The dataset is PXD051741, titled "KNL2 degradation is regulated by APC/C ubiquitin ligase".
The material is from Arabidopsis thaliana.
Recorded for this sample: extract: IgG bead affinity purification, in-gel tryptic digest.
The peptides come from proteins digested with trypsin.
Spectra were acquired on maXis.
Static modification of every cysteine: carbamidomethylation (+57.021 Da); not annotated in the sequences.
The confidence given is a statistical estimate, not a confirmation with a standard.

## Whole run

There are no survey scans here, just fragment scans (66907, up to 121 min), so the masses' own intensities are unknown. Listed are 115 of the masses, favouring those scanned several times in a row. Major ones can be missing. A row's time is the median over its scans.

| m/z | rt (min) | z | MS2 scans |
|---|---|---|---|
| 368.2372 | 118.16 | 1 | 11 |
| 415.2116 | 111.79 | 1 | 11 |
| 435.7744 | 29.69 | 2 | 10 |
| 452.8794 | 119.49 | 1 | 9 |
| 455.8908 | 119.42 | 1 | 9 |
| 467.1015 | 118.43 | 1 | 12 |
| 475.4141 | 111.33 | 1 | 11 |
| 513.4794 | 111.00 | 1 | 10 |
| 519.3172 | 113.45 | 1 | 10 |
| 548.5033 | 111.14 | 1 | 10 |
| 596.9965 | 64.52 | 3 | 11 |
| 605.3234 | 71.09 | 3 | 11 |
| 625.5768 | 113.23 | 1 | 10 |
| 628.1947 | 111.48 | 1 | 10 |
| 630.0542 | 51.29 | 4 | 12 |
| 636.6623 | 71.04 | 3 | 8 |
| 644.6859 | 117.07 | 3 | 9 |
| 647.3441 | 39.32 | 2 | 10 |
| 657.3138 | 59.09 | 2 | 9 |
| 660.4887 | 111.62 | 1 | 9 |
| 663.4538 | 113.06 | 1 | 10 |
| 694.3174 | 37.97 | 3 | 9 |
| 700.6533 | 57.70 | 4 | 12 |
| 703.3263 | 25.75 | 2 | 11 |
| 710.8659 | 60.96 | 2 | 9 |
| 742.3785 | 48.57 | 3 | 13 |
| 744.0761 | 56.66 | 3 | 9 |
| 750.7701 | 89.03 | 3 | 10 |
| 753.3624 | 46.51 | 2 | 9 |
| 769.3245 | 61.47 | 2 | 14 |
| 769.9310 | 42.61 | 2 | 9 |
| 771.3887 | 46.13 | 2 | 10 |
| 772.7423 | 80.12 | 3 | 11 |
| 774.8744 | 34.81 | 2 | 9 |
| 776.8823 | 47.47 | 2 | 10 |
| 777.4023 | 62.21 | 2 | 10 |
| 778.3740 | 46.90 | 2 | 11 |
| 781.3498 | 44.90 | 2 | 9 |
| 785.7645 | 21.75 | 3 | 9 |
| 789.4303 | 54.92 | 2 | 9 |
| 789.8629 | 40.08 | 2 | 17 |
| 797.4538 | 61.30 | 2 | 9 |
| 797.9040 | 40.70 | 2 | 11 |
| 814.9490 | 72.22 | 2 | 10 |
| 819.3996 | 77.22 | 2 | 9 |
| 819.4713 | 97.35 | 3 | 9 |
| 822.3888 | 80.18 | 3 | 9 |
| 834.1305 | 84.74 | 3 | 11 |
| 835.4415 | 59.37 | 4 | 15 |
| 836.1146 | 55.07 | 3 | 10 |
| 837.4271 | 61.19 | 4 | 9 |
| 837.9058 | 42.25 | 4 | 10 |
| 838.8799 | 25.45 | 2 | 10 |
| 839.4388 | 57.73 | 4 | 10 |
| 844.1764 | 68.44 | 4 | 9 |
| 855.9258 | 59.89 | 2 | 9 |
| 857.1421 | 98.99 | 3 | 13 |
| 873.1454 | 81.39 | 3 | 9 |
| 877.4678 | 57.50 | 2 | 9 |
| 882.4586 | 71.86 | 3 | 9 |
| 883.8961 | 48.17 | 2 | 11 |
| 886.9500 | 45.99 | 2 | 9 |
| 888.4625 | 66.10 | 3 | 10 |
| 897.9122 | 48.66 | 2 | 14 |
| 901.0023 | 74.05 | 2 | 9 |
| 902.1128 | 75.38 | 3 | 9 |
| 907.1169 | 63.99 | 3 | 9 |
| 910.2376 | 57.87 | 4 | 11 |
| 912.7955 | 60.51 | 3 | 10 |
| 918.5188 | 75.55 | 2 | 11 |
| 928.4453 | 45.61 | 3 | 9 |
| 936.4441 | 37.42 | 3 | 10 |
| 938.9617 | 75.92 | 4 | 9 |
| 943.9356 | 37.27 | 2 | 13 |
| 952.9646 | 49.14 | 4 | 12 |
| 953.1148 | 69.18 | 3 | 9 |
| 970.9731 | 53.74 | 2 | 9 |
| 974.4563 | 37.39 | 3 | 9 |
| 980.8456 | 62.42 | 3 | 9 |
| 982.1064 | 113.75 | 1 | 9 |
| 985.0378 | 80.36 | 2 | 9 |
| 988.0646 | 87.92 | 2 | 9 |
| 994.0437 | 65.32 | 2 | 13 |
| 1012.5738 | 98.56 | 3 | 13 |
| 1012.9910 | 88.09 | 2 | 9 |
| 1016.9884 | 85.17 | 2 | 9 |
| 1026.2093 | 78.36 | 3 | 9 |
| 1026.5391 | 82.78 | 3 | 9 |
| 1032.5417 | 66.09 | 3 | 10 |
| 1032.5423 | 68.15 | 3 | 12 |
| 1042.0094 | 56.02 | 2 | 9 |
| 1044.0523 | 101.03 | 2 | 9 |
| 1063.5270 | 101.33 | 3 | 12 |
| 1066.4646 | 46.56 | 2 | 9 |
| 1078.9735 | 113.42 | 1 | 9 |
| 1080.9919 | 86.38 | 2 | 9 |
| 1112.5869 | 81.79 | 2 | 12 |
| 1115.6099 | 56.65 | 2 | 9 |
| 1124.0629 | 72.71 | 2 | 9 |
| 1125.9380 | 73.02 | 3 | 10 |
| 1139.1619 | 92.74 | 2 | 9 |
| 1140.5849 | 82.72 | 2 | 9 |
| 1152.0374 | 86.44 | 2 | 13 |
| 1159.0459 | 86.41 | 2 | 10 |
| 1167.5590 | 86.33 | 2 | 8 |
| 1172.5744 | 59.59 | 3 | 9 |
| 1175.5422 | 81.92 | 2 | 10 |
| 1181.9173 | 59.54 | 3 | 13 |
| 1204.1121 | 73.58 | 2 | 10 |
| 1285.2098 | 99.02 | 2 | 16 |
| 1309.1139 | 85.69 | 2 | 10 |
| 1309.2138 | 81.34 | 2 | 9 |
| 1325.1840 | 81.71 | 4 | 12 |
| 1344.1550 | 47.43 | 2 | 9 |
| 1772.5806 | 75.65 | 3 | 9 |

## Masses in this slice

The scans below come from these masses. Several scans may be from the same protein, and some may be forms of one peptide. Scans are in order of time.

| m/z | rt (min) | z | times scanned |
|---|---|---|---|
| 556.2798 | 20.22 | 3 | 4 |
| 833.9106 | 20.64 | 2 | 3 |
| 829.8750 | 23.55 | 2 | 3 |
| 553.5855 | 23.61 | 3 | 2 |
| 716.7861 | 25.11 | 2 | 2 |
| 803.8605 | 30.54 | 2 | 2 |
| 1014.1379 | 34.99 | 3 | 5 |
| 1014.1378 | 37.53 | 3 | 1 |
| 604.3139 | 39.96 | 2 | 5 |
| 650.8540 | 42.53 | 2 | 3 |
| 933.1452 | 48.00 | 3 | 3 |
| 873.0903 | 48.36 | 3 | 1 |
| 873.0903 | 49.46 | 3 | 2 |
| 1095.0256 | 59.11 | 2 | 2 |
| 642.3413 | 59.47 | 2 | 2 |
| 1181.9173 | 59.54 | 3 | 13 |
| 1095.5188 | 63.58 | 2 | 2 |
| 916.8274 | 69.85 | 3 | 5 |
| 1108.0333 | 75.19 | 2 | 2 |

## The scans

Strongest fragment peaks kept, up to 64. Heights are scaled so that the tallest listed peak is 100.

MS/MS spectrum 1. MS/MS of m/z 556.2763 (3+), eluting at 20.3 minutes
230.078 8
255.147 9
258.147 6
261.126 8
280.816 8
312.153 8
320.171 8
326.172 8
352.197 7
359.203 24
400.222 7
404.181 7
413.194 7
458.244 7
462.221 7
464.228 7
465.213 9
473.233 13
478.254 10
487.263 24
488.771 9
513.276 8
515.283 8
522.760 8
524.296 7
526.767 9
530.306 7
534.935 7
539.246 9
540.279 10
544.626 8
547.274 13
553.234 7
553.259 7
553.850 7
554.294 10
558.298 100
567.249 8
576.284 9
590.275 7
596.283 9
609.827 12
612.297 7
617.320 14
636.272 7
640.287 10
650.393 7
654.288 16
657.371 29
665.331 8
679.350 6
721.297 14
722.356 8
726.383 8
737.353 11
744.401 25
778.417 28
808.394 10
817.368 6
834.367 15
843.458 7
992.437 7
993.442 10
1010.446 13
Fragment matches:
- y5, 558.30
- y6, 657.37
- y7, 744.40
- y4, 487.26
- y3, 359.20
- b7, 654.29
- b9-H2O, 834.37
- b11, 1010.45
- b11-NH3, 993.44
- y5-H2O, 540.28
- y2-NH3, 255.15
- y7-H2O, 726.38
- b6, 567.25
- b10²⁺, 462.22
- b11-H2O, 992.44
- b7-H2O, 636.27
- b3, 258.15
Proposed sequence: ISGN(+0.98)HGSPTASVAQSPR
Probability: 0.90
From: La-related protein 1C (LARP1C, Q94K80)

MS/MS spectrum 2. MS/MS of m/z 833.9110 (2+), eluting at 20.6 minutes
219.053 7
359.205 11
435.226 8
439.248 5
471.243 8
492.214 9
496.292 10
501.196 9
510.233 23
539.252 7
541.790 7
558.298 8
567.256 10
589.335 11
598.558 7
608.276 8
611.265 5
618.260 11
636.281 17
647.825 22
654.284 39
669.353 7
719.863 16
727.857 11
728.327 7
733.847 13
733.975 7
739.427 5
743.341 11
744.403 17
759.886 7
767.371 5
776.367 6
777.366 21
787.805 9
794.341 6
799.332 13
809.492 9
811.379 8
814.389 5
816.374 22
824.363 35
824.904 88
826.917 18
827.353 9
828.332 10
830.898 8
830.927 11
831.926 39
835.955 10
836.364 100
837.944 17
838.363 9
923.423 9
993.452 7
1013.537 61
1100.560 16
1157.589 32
The same neutral mass as scan 1, at another charge and at about the same time. The peaks in common include that scan's b6, b7, y3, y5 and y7.
Fragment matches:
- parent-H2O²⁺, 824.90
- y10, 1013.54
- b7, 654.28
- y12, 1157.59
- b5, 510.23
- y13²⁺, 647.83
- y16²⁺, 777.37
- y7, 744.40
- b7-H2O, 636.28
- y11, 1100.56
- y15²⁺, 733.85
- y3, 359.21
- b6, 567.26
- b5-H2O, 492.21
- b10, 923.42
- y5, 558.30
- y11-H2O²⁺, 541.79
Proposed sequence: ISGN(+0.98)HGSPTASVAQSPR
Probability: 0.98
From: La-related protein 1C (LARP1C, Q94K80)

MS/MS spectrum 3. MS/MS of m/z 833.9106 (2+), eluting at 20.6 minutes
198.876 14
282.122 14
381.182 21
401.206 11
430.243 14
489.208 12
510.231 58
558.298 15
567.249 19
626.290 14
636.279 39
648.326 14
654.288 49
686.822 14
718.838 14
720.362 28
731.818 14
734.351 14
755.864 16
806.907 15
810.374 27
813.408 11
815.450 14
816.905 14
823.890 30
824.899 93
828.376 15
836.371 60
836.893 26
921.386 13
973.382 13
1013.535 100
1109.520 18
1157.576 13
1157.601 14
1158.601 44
The same neutral mass as scan 1, in a different charge state and at about the same time. Shared peaks include scan 1's b6, b7 and y5.
Fragment matches:
- y10, 1013.54
- parent-H2O²⁺, 824.90
- b5, 510.23
- b7, 654.29
- b7-H2O, 636.28
- b6, 567.25
- b12, 1109.52
- y5, 558.30
- int(HGS), 282.12
- y8, 815.45
- a7, 626.29
- y12, 1157.60
Proposed sequence: ISGN(+0.98)HGSPTASVAQSPR
Probability: 0.60
From: La-related protein 1C (LARP1C, Q94K80), if the peptide is right

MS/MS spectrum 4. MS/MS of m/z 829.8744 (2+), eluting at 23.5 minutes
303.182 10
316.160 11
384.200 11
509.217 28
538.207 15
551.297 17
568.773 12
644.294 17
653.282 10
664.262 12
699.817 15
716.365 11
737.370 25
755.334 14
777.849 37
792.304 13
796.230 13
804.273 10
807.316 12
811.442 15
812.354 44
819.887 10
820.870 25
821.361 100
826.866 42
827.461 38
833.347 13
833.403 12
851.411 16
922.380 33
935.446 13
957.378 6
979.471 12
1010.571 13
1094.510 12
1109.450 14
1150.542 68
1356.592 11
Fragment matches:
- parent-NH3²⁺, 821.36
- y9, 1150.54
- b8, 922.38
- b4, 509.22
- y5, 737.37
- parent-H2O²⁺, 820.87
- y4, 551.30
- y10²⁺, 644.29
- y6, 851.41
- y11-H2O²⁺, 699.82
- y7, 979.47
- y6-H2O, 833.40
- b11, 1356.59
- y2, 303.18
Proposed sequence: NQEHGNQNWTFQR
Probability: 0.99
From: La-related protein 1C (LARP1C, Q94K80)

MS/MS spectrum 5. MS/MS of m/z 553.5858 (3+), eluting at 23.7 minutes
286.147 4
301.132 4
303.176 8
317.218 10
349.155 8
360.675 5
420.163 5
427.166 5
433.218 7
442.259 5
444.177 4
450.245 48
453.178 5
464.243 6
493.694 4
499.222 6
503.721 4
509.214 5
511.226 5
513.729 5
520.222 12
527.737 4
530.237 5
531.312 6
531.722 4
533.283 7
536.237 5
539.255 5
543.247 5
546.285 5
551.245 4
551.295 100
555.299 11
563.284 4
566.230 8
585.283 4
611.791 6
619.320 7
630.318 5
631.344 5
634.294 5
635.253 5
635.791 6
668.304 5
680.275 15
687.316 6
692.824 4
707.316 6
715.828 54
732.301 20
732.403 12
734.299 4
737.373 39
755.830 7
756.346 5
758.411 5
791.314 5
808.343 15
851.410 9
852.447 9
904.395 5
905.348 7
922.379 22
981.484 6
The same neutral mass as scan 4, in a different charge state and at about the same time. Shared peaks include scan 4's b4, b8, y2, y4, y5 and y6.
Fragment matches:
- y4, 551.30
- y3, 450.25
- y5, 737.37
- b8, 922.38
- b6, 680.28
- b7, 808.34
- y6, 851.41
- y2, 303.18
- b5, 566.23
- b8-NH3, 905.35
- y4-H2O, 533.28
- y3-NH3, 433.22
- y10-NH3²⁺, 635.79
- b7-NH3, 791.31
- y5-NH3²⁺, 360.68
- b4, 509.21
- b8-NH3²⁺, 453.18
- int(QNWT), 530.24
- b12-NH3²⁺, 734.30
- y2-NH3, 286.15
- int(NW), 301.13
Proposed sequence: NQEHGNQNWTFQR
Probability: 0.99
From: La-related protein 1C (LARP1C, Q94K80)

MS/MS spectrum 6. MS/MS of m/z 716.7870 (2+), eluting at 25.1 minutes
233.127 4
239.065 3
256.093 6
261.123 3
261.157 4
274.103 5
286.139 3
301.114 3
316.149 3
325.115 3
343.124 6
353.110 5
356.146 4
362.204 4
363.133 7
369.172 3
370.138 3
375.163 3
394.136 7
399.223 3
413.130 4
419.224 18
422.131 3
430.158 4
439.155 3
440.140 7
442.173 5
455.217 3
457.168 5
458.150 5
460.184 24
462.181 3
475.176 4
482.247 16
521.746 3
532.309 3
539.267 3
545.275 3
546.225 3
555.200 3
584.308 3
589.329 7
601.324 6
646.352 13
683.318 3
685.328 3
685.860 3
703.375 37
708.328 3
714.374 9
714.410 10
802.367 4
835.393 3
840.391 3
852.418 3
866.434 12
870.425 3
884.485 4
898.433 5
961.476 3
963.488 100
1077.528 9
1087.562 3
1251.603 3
Fragment matches:
- y4, 460.18
- y3, 363.13
- y4-H2O, 442.17
- b3, 286.14
Proposed sequence: GVEAGGSN(+0.98)GQDPPSC
Probability: 0.55
From: Pentatricopeptide repeat-containing protein At3g49240, mitochondrial (EMB1796, Q9M3A8), if the peptide is right

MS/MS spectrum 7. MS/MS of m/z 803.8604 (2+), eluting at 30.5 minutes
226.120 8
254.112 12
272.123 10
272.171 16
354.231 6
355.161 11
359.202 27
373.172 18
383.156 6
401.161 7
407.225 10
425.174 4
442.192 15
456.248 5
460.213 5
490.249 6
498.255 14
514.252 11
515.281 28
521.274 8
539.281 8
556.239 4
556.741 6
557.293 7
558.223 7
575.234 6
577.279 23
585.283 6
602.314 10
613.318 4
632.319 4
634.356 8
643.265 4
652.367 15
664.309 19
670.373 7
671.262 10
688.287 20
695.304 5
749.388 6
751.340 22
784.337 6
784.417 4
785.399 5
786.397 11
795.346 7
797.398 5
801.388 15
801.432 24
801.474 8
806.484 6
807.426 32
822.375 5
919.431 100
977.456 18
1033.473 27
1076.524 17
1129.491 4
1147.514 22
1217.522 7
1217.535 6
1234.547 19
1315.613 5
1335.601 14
Fragment matches:
- y9, 919.43
- y3, 359.20
- y10, 1033.47
- y5, 577.28
- y11, 1147.51
- y7, 751.34
- b7, 688.29
- y6, 664.31
- y12, 1234.55
- b4, 373.17
- y2, 272.17
- b5-H2O, 442.19
- y13, 1335.60
- b3-H2O, 254.11
- b4-H2O, 355.16
- b3, 272.12
- b7-NH3, 671.26
- parent-NH3²⁺, 795.35
- y12-NH3, 1217.52
- y4, 490.25
- y8, 822.38
- y14-NH3²⁺, 695.30
- b6-H2O, 556.24
- y11-H2O, 1129.49
Proposed sequence: (+42.01)-ASATSNNPASSSMSPR
Probability: 0.99
From: La-related protein 1C (LARP1C, Q94K80)

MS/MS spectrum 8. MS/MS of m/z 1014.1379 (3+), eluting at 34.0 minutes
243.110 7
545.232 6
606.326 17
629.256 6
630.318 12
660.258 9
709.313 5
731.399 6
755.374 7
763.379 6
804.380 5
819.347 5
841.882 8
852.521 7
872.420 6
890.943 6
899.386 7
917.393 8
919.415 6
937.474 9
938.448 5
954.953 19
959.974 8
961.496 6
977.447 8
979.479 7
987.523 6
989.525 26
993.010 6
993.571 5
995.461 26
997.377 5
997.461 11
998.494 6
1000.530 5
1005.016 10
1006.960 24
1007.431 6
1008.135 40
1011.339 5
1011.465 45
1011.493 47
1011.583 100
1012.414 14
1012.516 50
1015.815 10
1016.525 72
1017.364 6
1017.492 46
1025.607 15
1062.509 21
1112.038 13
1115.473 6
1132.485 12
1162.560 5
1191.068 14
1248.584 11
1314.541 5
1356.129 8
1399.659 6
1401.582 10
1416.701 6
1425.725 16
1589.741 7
Fragment matches:
- parent-H2O³⁺, 1008.14
- y20²⁺, 1062.51
- y18²⁺, 954.95
- y23²⁺, 1191.07
- y21²⁺, 1112.04
- b13, 1132.49
- y24²⁺, 1248.58
- b8, 660.26
- b11, 917.39
- y27²⁺, 1356.13
- b11-H2O, 899.39
- b3, 243.11
- b13-NH3, 1115.47
- y14²⁺, 763.38
- b7, 545.23
- y28²⁺, 1399.66
- y22²⁺, 1162.56
Proposed sequence: NGASGSAN(+0.98)GTVSQPSAQGSFTELPSHNPSPR
Probability: 0.90
From: La-related protein 1C (LARP1C, Q94K80)

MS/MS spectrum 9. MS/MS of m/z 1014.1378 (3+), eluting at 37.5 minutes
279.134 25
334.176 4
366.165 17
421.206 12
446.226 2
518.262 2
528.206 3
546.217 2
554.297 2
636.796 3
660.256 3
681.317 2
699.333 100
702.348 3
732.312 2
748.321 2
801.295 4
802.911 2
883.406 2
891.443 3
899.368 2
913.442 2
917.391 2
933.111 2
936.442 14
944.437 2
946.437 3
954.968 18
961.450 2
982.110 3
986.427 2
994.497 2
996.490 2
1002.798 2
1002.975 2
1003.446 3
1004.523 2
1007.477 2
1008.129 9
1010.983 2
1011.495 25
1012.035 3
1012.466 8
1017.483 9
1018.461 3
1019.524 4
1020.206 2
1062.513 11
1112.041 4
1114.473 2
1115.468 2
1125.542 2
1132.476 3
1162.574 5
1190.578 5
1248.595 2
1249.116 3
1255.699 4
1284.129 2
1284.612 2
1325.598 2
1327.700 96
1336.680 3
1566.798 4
Fragment matches:
- y18²⁺, 954.97
- y20²⁺, 1062.51
- parent-H2O³⁺, 1008.13
- y22²⁺, 1162.57
- y21²⁺, 1112.04
- b10-NH3, 801.30
- b13, 1132.48
- b7-NH3, 528.21
- b8, 660.26
- y8, 891.44
- y18-NH3²⁺, 946.44
- b11, 917.39
- b13-NH3, 1115.47
- y9, 1004.52
- y8²⁺, 446.23
- y24²⁺, 1248.60
- y25²⁺, 1284.13
- b11-H2O, 899.37
- b13-H2O, 1114.47
- b12-H2O, 986.43
Proposed sequence: NGASGSAN(+0.98)GTVSQPSAQGSFTELPSHNPSPR
Probability: 0.45
Not ruled out: N(+0.98)GASGSANGTVSQPSAQGSFTELPSHNPSPR - 0.35
From: La-related protein 1C (LARP1C, Q94K80)

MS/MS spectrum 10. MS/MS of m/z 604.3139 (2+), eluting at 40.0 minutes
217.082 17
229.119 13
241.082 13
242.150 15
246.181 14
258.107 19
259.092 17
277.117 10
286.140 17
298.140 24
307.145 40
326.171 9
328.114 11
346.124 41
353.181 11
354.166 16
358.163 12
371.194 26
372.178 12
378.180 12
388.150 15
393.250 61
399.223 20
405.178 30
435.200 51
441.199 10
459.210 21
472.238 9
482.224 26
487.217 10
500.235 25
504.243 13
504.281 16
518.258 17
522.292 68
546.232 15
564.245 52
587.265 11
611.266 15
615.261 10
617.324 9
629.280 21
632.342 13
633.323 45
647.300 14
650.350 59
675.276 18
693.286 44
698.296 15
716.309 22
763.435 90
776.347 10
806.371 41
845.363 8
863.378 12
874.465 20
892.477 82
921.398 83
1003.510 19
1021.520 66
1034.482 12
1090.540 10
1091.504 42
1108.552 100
Fragment matches:
- y9, 1108.55
- y6, 763.44
- y7, 892.48
- y4, 522.29
- y8, 1021.52
- y3, 393.25
- y5, 650.35
- y5-NH3, 633.32
- int(SEE), 346.12
- int(QEF), 405.18
- int(ELQ), 371.19
- int(EELQ), 500.24
- b3-H2O, 298.14
- int(SEEL), 459.21
- y7-H2O, 874.47
- int(QE), 258.11
- y8-H2O, 1003.51
- int(SE), 217.08
- int(EE), 259.09
- int(LQEF), 518.26
- int(EEL-H2O), 354.17
- y4-H2O, 504.28
- int(LQ), 242.15
- y2, 246.18
- int(EE-H2O), 241.08
- int(QEFV), 504.24
- y5-H2O, 632.34
- int(EEL), 372.18
- int(SEE-H2O), 328.11
- int(ELQ-H2O), 353.18
- int(EF), 277.12
- y9-H2O, 1090.54
Proposed sequence: VSEELQEFVK
Probability: 0.99
From: Pentatricopeptide repeat-containing protein At3g49240, mitochondrial (EMB1796, Q9M3A8)
Further peaks fit a co-eluting peptide: LGIDLEEGACK, charge 2, m/z 602.80; its peaks: y2 307.15, y3 378.18, b4 399.22, y4 435.20, y5 564.25, y6 693.29, y7 806.37, y8 921.40, y9 1034.48, y10 1091.50

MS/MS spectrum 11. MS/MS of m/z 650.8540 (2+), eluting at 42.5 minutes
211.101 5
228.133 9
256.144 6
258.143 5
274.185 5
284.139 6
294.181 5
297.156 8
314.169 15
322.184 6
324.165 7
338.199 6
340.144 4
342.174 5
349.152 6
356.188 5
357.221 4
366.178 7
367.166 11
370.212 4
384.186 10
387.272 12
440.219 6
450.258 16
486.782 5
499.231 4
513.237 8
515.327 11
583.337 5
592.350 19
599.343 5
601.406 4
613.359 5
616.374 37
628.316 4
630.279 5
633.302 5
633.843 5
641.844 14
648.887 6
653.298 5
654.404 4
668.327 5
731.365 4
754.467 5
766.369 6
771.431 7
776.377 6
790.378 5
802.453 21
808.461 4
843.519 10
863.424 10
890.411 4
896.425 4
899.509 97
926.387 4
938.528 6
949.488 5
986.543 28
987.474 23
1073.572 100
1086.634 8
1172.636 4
Fragment matches:
- y9, 1073.57
- y7, 899.51
- y5, 616.37
- y8, 986.54
- y6, 802.45
- y7²⁺, 450.26
- parent-H2O²⁺, 641.84
- y3, 387.27
- y4, 515.33
- b4-H2O, 384.19
- b2, 228.13
- b3-H2O, 297.16
- int(PW), 284.14
- int(PW-CO), 256.14
- y5-NH3, 599.34
- y2, 274.19
- b8-H2O, 896.43
- y10, 1172.64
Proposed sequence: QVSSPWTQIVR
Probability: 0.99
From: La-related protein 1C (LARP1C, Q94K80)

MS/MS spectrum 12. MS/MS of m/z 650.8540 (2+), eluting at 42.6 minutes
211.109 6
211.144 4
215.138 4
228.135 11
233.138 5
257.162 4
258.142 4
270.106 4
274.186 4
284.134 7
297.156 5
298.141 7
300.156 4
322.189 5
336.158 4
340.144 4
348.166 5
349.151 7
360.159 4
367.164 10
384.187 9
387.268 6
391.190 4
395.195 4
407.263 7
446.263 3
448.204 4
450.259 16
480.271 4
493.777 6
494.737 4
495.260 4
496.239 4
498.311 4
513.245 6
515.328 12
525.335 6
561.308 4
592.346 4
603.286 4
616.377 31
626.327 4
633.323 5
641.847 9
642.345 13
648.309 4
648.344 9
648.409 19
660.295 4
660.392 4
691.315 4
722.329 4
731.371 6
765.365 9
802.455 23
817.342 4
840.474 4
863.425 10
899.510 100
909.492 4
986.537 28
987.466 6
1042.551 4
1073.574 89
Same precursor as scan 11 and at about the same time. Shared peaks include scan 11's y3, y4, y5, y6, y7, y7²⁺, y8 and y9.
Fragment matches:
- y7, 899.51
- y9, 1073.57
- y5, 616.38
- y8, 986.54
- y6, 802.46
- y7²⁺, 450.26
- parent-NH3²⁺, 642.35
- y4, 515.33
- b2, 228.14
- parent-H2O²⁺, 641.85
- b4-H2O, 384.19
- b3-NH3, 298.14
- int(PWTQ), 513.25
- y3, 387.27
- b2-NH3, 211.11
- y8²⁺, 493.78
- b3-H2O, 297.16
- int(PWTQI), 626.33
- y2-NH3, 257.16
- y2, 274.19
Proposed sequence: QVSSPWTQIVR
Probability: 0.99
From: La-related protein 1C (LARP1C, Q94K80)

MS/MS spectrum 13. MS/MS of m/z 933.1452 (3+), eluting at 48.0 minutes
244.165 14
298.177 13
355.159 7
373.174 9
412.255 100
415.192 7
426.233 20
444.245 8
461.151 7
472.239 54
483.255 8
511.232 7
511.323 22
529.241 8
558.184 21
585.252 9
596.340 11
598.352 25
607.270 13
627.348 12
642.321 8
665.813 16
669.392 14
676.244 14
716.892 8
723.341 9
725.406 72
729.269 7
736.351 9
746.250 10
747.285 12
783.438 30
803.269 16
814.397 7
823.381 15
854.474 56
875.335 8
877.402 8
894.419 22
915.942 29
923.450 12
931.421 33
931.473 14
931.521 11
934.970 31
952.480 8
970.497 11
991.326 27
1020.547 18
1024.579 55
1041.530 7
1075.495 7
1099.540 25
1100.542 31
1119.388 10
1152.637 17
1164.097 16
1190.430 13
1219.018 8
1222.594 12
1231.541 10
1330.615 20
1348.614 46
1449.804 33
Fragment matches:
- y4, 412.26
- y15²⁺, 725.41
- y9, 854.47
- y11, 1024.58
- b5, 472.24
- b15, 1348.61
- y15, 1449.80
- y8, 783.44
- y6, 598.35
- y5, 511.32
- int(PVTQ), 426.23
- b15-H2O, 1330.62
- y12, 1152.64
- y2, 244.17
- y7, 669.39
- y3-NH3, 298.18
- y13²⁺, 627.35
- int(PVTQGI), 596.34
- b14-H2O, 1231.54
- b4, 373.17
- int(PVTQG), 483.26
- y15-NH3²⁺, 716.89
- a5, 444.25
- b12, 1075.50
- b4-H2O, 355.16
Proposed sequence: SLGDVPSSSSASSSVPVTQGIANASVPAPK
Probability: 0.90
From: La-related protein 1C (LARP1C, Q94K80)

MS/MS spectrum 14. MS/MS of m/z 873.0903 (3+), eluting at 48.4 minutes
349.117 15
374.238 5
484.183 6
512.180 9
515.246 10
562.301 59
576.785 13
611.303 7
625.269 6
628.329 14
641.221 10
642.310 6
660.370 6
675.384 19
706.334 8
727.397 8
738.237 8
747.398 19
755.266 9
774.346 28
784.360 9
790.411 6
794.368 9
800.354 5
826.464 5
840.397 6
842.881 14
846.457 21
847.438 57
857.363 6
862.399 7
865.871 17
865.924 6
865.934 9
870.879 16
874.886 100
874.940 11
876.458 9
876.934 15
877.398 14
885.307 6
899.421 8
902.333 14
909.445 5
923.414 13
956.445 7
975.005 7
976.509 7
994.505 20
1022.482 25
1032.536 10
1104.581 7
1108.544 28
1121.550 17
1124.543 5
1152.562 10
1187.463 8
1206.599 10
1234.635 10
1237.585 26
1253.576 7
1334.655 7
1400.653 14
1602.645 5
Fragment matches:
- y8, 846.46
- b18-H2O²⁺, 877.40
- b12²⁺, 576.79
- y9, 1032.54
- b12, 1152.56
- y11, 1206.60
- b17-H2O²⁺, 784.36
- b9, 899.42
- b15²⁺, 706.33
- y13, 1334.66
- b10, 956.45
- b13²⁺, 642.31
- b8, 800.35
Proposed sequence: RPSN(+0.98)GASEVGPVMGASSWPALSETTK
Probability: 0.80
From: La-related protein 1C (LARP1C, Q94K80), if the peptide is right

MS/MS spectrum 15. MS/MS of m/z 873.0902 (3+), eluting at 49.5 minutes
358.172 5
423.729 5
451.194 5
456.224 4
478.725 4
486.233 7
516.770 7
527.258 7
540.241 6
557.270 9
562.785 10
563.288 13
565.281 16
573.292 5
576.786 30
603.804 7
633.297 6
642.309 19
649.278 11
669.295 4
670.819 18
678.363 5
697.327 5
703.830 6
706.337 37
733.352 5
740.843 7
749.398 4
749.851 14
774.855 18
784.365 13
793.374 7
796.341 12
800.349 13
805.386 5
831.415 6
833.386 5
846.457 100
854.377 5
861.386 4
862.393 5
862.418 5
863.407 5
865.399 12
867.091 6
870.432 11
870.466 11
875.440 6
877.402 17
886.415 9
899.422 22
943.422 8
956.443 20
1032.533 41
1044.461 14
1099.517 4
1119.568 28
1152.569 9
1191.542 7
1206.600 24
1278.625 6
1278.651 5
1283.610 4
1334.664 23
Fragment matches:
- y8, 846.46
- y9, 1032.53
- b15²⁺, 706.34
- b12²⁺, 576.79
- y10, 1119.57
- y11, 1206.60
- y13, 1334.66
- b9, 899.42
- b10, 956.44
- b13²⁺, 642.31
- b14²⁺, 670.82
- b18-H2O²⁺, 877.40
- y5, 565.28
- b16²⁺, 749.85
- b8, 800.35
- b17-H2O²⁺, 784.37
- b18²⁺, 886.42
- b12, 1152.57
- b16-H2O²⁺, 740.84
- y9²⁺, 516.77
- b11²⁺, 527.26
- b17²⁺, 793.37
- y11²⁺, 603.80
- b13-H2O²⁺, 633.30
- y16²⁺, 831.42
- parent-H2O³⁺, 867.09
- y8²⁺, 423.73
- y6, 678.36
- b15-H2O²⁺, 697.33
- y14²⁺, 733.35
- b13, 1283.61
- b10²⁺, 478.73
- y7, 749.40
- b4, 456.22
Proposed sequence: RPSN(+0.98)GASEVGPVMGASSWPALSETTK
Probability: 0.90
From: La-related protein 1C (LARP1C, Q94K80)

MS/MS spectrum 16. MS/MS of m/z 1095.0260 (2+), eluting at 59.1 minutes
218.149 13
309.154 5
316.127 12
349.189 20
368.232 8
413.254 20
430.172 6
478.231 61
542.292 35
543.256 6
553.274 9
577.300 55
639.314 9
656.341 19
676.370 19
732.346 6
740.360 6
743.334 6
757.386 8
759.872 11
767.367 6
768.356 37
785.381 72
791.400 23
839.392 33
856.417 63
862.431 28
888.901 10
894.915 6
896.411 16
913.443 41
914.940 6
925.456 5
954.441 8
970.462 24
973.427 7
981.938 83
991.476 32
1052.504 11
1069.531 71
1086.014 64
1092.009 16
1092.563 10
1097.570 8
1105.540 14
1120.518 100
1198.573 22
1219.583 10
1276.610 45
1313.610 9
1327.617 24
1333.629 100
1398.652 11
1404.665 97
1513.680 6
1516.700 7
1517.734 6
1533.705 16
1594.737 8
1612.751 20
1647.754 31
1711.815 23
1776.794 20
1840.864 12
Fragment matches:
- y10, 1120.52
- y13, 1333.63
- y14, 1404.67
- y18²⁺, 981.94
- b6, 785.38
- b10, 1069.53
- parent-H2O²⁺, 1086.01
- b7, 856.42
- y4, 478.23
- y5, 577.30
- y12, 1276.61
- b8, 913.44
- b6-NH3, 768.36
- b4, 542.29
- b7-NH3, 839.39
- y9, 991.48
- y16, 1647.75
- y8, 862.43
- b9, 970.46
- b12, 1327.62
- b16, 1711.82
- y7, 791.40
- b11, 1198.57
- y3, 349.19
- b3, 413.25
- y17, 1776.79
- b15, 1612.75
- y6, 676.37
- b5, 656.34
- b8-NH3, 896.41
- y15, 1533.71
- y2, 218.15
- int(WE), 316.13
- b17, 1840.86
- b10-NH3, 1052.50
- b13, 1398.65
- y11, 1219.58
- y17²⁺, 888.90
- b5-NH3, 639.31
- a6, 757.39
- b15-H2O, 1594.74
- y18-NH3²⁺, 973.43
- int(WEN), 430.17
- b14, 1513.68
- int(LWEN), 543.26
Proposed sequence: LLWENEAGGVEEADVVEMAK
Probability: 0.99
From: Pentatricopeptide repeat-containing protein At3g49240, mitochondrial (EMB1796, Q9M3A8)

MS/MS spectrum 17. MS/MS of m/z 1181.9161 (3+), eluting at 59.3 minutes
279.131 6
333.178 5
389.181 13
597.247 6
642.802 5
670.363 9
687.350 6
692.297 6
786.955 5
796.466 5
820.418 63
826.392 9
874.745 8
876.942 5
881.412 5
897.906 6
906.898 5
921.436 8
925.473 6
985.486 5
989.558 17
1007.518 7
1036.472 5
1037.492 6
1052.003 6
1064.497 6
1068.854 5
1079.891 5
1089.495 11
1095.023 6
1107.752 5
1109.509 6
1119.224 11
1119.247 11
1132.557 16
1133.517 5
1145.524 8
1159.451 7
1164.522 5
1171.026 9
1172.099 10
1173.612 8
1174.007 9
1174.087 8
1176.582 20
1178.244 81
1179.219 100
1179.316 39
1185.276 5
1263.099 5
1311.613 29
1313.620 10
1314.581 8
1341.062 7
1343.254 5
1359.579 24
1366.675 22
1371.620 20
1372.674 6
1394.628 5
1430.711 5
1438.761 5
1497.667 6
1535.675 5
Fragment matches: no ion series assigned
Proposed sequence: unknown

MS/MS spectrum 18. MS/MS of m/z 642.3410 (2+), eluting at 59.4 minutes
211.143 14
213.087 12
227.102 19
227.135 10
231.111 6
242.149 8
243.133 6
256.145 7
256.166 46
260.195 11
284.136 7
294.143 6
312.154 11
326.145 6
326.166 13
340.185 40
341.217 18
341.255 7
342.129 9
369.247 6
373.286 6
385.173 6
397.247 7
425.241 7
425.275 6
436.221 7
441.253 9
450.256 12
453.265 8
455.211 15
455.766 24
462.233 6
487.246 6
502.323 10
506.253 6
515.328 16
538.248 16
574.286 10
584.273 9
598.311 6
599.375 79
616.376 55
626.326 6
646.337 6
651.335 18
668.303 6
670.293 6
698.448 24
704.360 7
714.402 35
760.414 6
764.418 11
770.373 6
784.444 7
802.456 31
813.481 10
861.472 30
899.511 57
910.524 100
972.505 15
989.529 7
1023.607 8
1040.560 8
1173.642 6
Compared with scan 11, the neutral mass is about 17.03 Da lighter. Shared peaks include that scan's y4, y5, y6, y7 and y7²⁺.
Fragment matches:
- y7, 899.51
- y5, 616.38
- y6, 802.46
- y4, 515.33
- y7²⁺, 450.26
- y7-H2O²⁺, 441.25
- y6-H2O, 784.44
- b6, 668.30
- b4, 385.17
Proposed sequence: (-17.03)-QVSSPWTQIVR
Probability: 0.90
From: La-related protein 1C (LARP1C, Q94K80)

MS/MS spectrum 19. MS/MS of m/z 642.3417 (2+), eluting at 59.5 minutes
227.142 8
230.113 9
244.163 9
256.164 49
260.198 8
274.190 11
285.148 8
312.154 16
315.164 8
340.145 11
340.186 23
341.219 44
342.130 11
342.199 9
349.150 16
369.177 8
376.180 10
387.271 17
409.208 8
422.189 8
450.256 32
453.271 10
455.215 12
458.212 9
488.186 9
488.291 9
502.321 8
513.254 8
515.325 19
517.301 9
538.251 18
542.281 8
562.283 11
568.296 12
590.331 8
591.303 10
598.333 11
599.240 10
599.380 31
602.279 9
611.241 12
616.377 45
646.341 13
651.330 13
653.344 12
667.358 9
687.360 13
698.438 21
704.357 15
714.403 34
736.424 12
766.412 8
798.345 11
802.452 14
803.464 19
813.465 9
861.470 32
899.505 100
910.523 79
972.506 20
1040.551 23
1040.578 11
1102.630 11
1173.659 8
The same precursor as scan 18 and at about the same time. Recurring here: scan 18's y4, y5, y6, y7 and y7²⁺.
Fragment matches:
- y7, 899.51
- y5, 616.38
- int(QIV), 341.22
- y7²⁺, 450.26
- y4, 515.33
- y3, 387.27
- y6, 802.45
- y2, 274.19
Proposed sequence: (-17.03)-QVSSPWTQIVR
Probability: 0.99
From: La-related protein 1C (LARP1C, Q94K80)

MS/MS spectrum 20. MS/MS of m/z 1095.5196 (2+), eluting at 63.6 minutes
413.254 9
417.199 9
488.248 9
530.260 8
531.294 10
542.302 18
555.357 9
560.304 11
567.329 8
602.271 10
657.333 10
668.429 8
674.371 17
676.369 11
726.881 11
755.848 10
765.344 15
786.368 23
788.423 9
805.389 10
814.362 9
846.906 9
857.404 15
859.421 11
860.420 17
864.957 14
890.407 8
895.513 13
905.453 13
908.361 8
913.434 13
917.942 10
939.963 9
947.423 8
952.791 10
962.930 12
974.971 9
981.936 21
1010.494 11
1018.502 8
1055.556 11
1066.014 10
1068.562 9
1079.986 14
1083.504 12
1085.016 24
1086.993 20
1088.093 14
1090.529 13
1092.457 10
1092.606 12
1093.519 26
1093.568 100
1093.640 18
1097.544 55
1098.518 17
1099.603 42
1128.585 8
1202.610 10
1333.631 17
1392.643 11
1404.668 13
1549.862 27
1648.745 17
Against scan 16, the neutral mass is about 0.99 Da heavier. The peaks in common include that scan's b3, b4, y6, y13 and y14. Moved by the same mass: that scan's b5 to 657.33, b6 to 786.37, b7 to 857.40, y16 to 1648.75.
Fragment matches:
- b6, 786.37
- parent-NH3²⁺, 1086.99
- b4, 542.30
- y13, 1333.63
- y16, 1648.75
- b7, 857.40
- y14, 1404.67
- y6, 676.37
- b5, 657.33
- b3, 413.25
Proposed sequence: LLWEN(+0.98)EAGGVEEADVVEMAK
Probability: 0.75
From: Pentatricopeptide repeat-containing protein At3g49240, mitochondrial (EMB1796, Q9M3A8), if the peptide is right

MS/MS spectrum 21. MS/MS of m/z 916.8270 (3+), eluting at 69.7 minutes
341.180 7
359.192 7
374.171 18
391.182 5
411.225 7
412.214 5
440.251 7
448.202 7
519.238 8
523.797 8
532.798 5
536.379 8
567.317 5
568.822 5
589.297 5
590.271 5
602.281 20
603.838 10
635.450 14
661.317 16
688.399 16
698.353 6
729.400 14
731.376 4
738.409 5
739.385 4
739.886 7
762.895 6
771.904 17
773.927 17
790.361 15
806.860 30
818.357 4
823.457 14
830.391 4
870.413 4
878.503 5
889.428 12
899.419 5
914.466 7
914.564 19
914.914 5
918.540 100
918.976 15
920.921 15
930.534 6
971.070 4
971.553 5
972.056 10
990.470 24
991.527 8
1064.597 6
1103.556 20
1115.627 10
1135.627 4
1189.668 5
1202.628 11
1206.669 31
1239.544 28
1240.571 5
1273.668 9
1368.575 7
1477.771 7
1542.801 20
Fragment matches:
- b13, 1206.67
- y10, 990.47
- y11, 1103.56
- y16, 1542.80
- y16²⁺, 771.90
- y7, 661.32
- y8, 790.36
- y9, 889.43
- y12, 1202.63
- y13, 1273.67
- y5, 519.24
- int(AAPT), 341.18
- y4, 448.20
- int(PTAAV), 440.25
- b4, 411.23
- b11, 1064.60
- y16-H2O²⁺, 762.90
- y3, 391.18
- y6, 590.27
- b9, 878.50
- b12, 1135.63
Proposed sequence: APIEPIASVSVAAPTAAVLTVEAAAGDEK
Probability: 0.99
From: La-related protein 1C (LARP1C, Q94K80)

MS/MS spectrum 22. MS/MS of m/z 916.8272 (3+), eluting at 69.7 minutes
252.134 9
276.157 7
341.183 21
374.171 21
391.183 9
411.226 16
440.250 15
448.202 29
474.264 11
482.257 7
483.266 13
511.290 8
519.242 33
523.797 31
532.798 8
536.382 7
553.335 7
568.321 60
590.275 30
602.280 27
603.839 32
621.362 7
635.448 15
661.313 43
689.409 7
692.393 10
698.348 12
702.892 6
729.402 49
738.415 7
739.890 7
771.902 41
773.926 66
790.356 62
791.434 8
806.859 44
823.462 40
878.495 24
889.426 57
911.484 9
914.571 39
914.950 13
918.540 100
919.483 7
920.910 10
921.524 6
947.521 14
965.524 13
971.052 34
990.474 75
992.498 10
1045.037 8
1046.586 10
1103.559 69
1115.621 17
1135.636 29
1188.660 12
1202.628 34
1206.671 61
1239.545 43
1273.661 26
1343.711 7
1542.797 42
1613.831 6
Same precursor as scan 21 and at about the same time. Shared peaks include that scan's y8, y9, y10, y11, y12, y13, y16 and y16²⁺.
Fragment matches:
- y10, 990.47
- y11, 1103.56
- y8, 790.36
- b13, 1206.67
- y9, 889.43
- y7, 661.31
- y16, 1542.80
- y16²⁺, 771.90
- y12, 1202.63
- y5, 519.24
- y6, 590.28
- b12, 1135.64
- y4, 448.20
- y13, 1273.66
- b9, 878.50
- int(AAPT), 341.18
- b4, 411.23
- int(PTAAV), 440.25
- b10-H2O, 947.52
- b10, 965.52
- b13-H2O, 1188.66
- b7, 692.39
- b11-H2O, 1046.59
- y3, 391.18
- b6, 621.36
- y2, 276.16
- int(PTAAVL), 553.34
- y17, 1613.83
Proposed sequence: APIEPIASVSVAAPTAAVLTVEAAAGDEK
Probability: 0.99
From: La-related protein 1C (LARP1C, Q94K80)

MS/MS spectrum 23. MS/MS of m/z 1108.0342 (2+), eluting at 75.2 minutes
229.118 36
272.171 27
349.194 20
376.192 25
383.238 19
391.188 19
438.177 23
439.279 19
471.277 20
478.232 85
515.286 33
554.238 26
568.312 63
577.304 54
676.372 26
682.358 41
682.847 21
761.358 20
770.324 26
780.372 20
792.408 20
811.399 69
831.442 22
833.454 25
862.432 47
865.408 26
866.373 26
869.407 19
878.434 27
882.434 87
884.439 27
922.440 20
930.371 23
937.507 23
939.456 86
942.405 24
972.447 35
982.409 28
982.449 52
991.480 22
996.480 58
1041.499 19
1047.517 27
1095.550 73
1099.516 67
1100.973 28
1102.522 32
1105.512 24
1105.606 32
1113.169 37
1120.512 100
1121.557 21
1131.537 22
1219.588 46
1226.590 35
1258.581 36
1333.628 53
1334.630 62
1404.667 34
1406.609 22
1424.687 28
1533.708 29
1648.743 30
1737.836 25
Against scan 16, the neutral mass is about 26.02 Da heavier. Shared peaks include scan 16's y6, y8, y9, y10, y11, y13, y14 and y15. Moved by the same mass: that scan's b4 to 568.31, b5 to 682.36, b6 to 811.40, b7 to 882.43, b8 to 939.46.
Fragment matches:
- y10, 1120.51
- b7, 882.43
- b8, 939.46
- y4, 478.23
- b10, 1095.55
- b6, 811.40
- parent-NH3²⁺, 1099.52
- b4, 568.31
- y13 isotope, 1334.63
- b9, 996.48
- y5, 577.30
- y13, 1333.63
- y8, 862.43
- y11, 1219.59
- b5, 682.36
- int(VE), 229.12
- y12-H2O, 1258.58
- y14, 1404.67
- y10-H2O, 1102.52
- y15, 1533.71
- b13, 1424.69
- y6, 676.37
- b7-NH3, 865.41
- b16, 1737.84
- y9, 991.48
- y3, 349.19
- b8-NH3, 922.44
Proposed sequence: (+26.02)-LLWENEAGGVEEADVVEMAK
Probability: 0.90
From: Pentatricopeptide repeat-containing protein At3g49240, mitochondrial (EMB1796, Q9M3A8)

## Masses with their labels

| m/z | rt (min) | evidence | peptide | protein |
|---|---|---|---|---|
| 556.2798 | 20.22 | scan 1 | ISGN(+0.98)HGSPTASVAQSPR | LARP1C |
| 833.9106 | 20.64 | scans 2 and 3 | ISGN(+0.98)HGSPTASVAQSPR | LARP1C |
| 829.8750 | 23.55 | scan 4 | NQEHGNQNWTFQR | LARP1C |
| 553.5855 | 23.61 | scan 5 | NQEHGNQNWTFQR | LARP1C |
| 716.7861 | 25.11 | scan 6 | GVEAGGSN(+0.98)GQDPPSC (uncertain) | EMB1796, if the peptide is right |
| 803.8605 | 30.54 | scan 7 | (+42.01)-ASATSNNPASSSMSPR | LARP1C |
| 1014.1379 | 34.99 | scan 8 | NGASGSAN(+0.98)GTVSQPSAQGSFTELPSHNPSPR | LARP1C |
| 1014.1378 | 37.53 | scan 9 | NGASGSAN(+0.98)GTVSQPSAQGSFTELPSHNPSPR (site uncertain) | LARP1C |
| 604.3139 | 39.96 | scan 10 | VSEELQEFVK | EMB1796 |
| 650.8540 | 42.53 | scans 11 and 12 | QVSSPWTQIVR | LARP1C |
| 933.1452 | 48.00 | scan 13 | SLGDVPSSSSASSSVPVTQGIANASVPAPK | LARP1C |
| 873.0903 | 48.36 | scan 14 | RPSN(+0.98)GASEVGPVMGASSWPALSETTK (uncertain) | LARP1C, if the peptide is right |
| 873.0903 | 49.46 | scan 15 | RPSN(+0.98)GASEVGPVMGASSWPALSETTK | LARP1C |
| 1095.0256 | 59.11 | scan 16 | LLWENEAGGVEEADVVEMAK | EMB1796 |
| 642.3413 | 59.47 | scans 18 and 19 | (-17.03)-QVSSPWTQIVR | LARP1C |
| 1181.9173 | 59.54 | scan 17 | no label | - |
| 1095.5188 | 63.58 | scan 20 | LLWEN(+0.98)EAGGVEEADVVEMAK (uncertain) | EMB1796, if the peptide is right |
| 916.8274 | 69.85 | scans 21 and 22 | APIEPIASVSVAAPTAAVLTVEAAAGDEK | LARP1C |
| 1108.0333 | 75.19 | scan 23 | (+26.02)-LLWENEAGGVEEADVVEMAK | EMB1796 |

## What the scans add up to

- Scans 1, 2, 4, 5, 7, 8, 9, 11, 12, 13, 15, 18, 19, 21 and 22: 8 peptides of La-related protein 1C (LARP1C, Q94K80). These scans cover residues 2-17, 19-35, 40-50, 72-100, 118-143, 156-185, 208-238 and 279-291 of its 523 residues. Scans 3 and 14 may belong here too.
- Scans 10, 16 and 23: 2 peptides of Pentatricopeptide repeat-containing protein At3g49240, mitochondrial (EMB1796, Q9M3A8). These scans cover residues 523-532 and 595-614 of its 629 residues. Scans 6 and 20 may belong here too.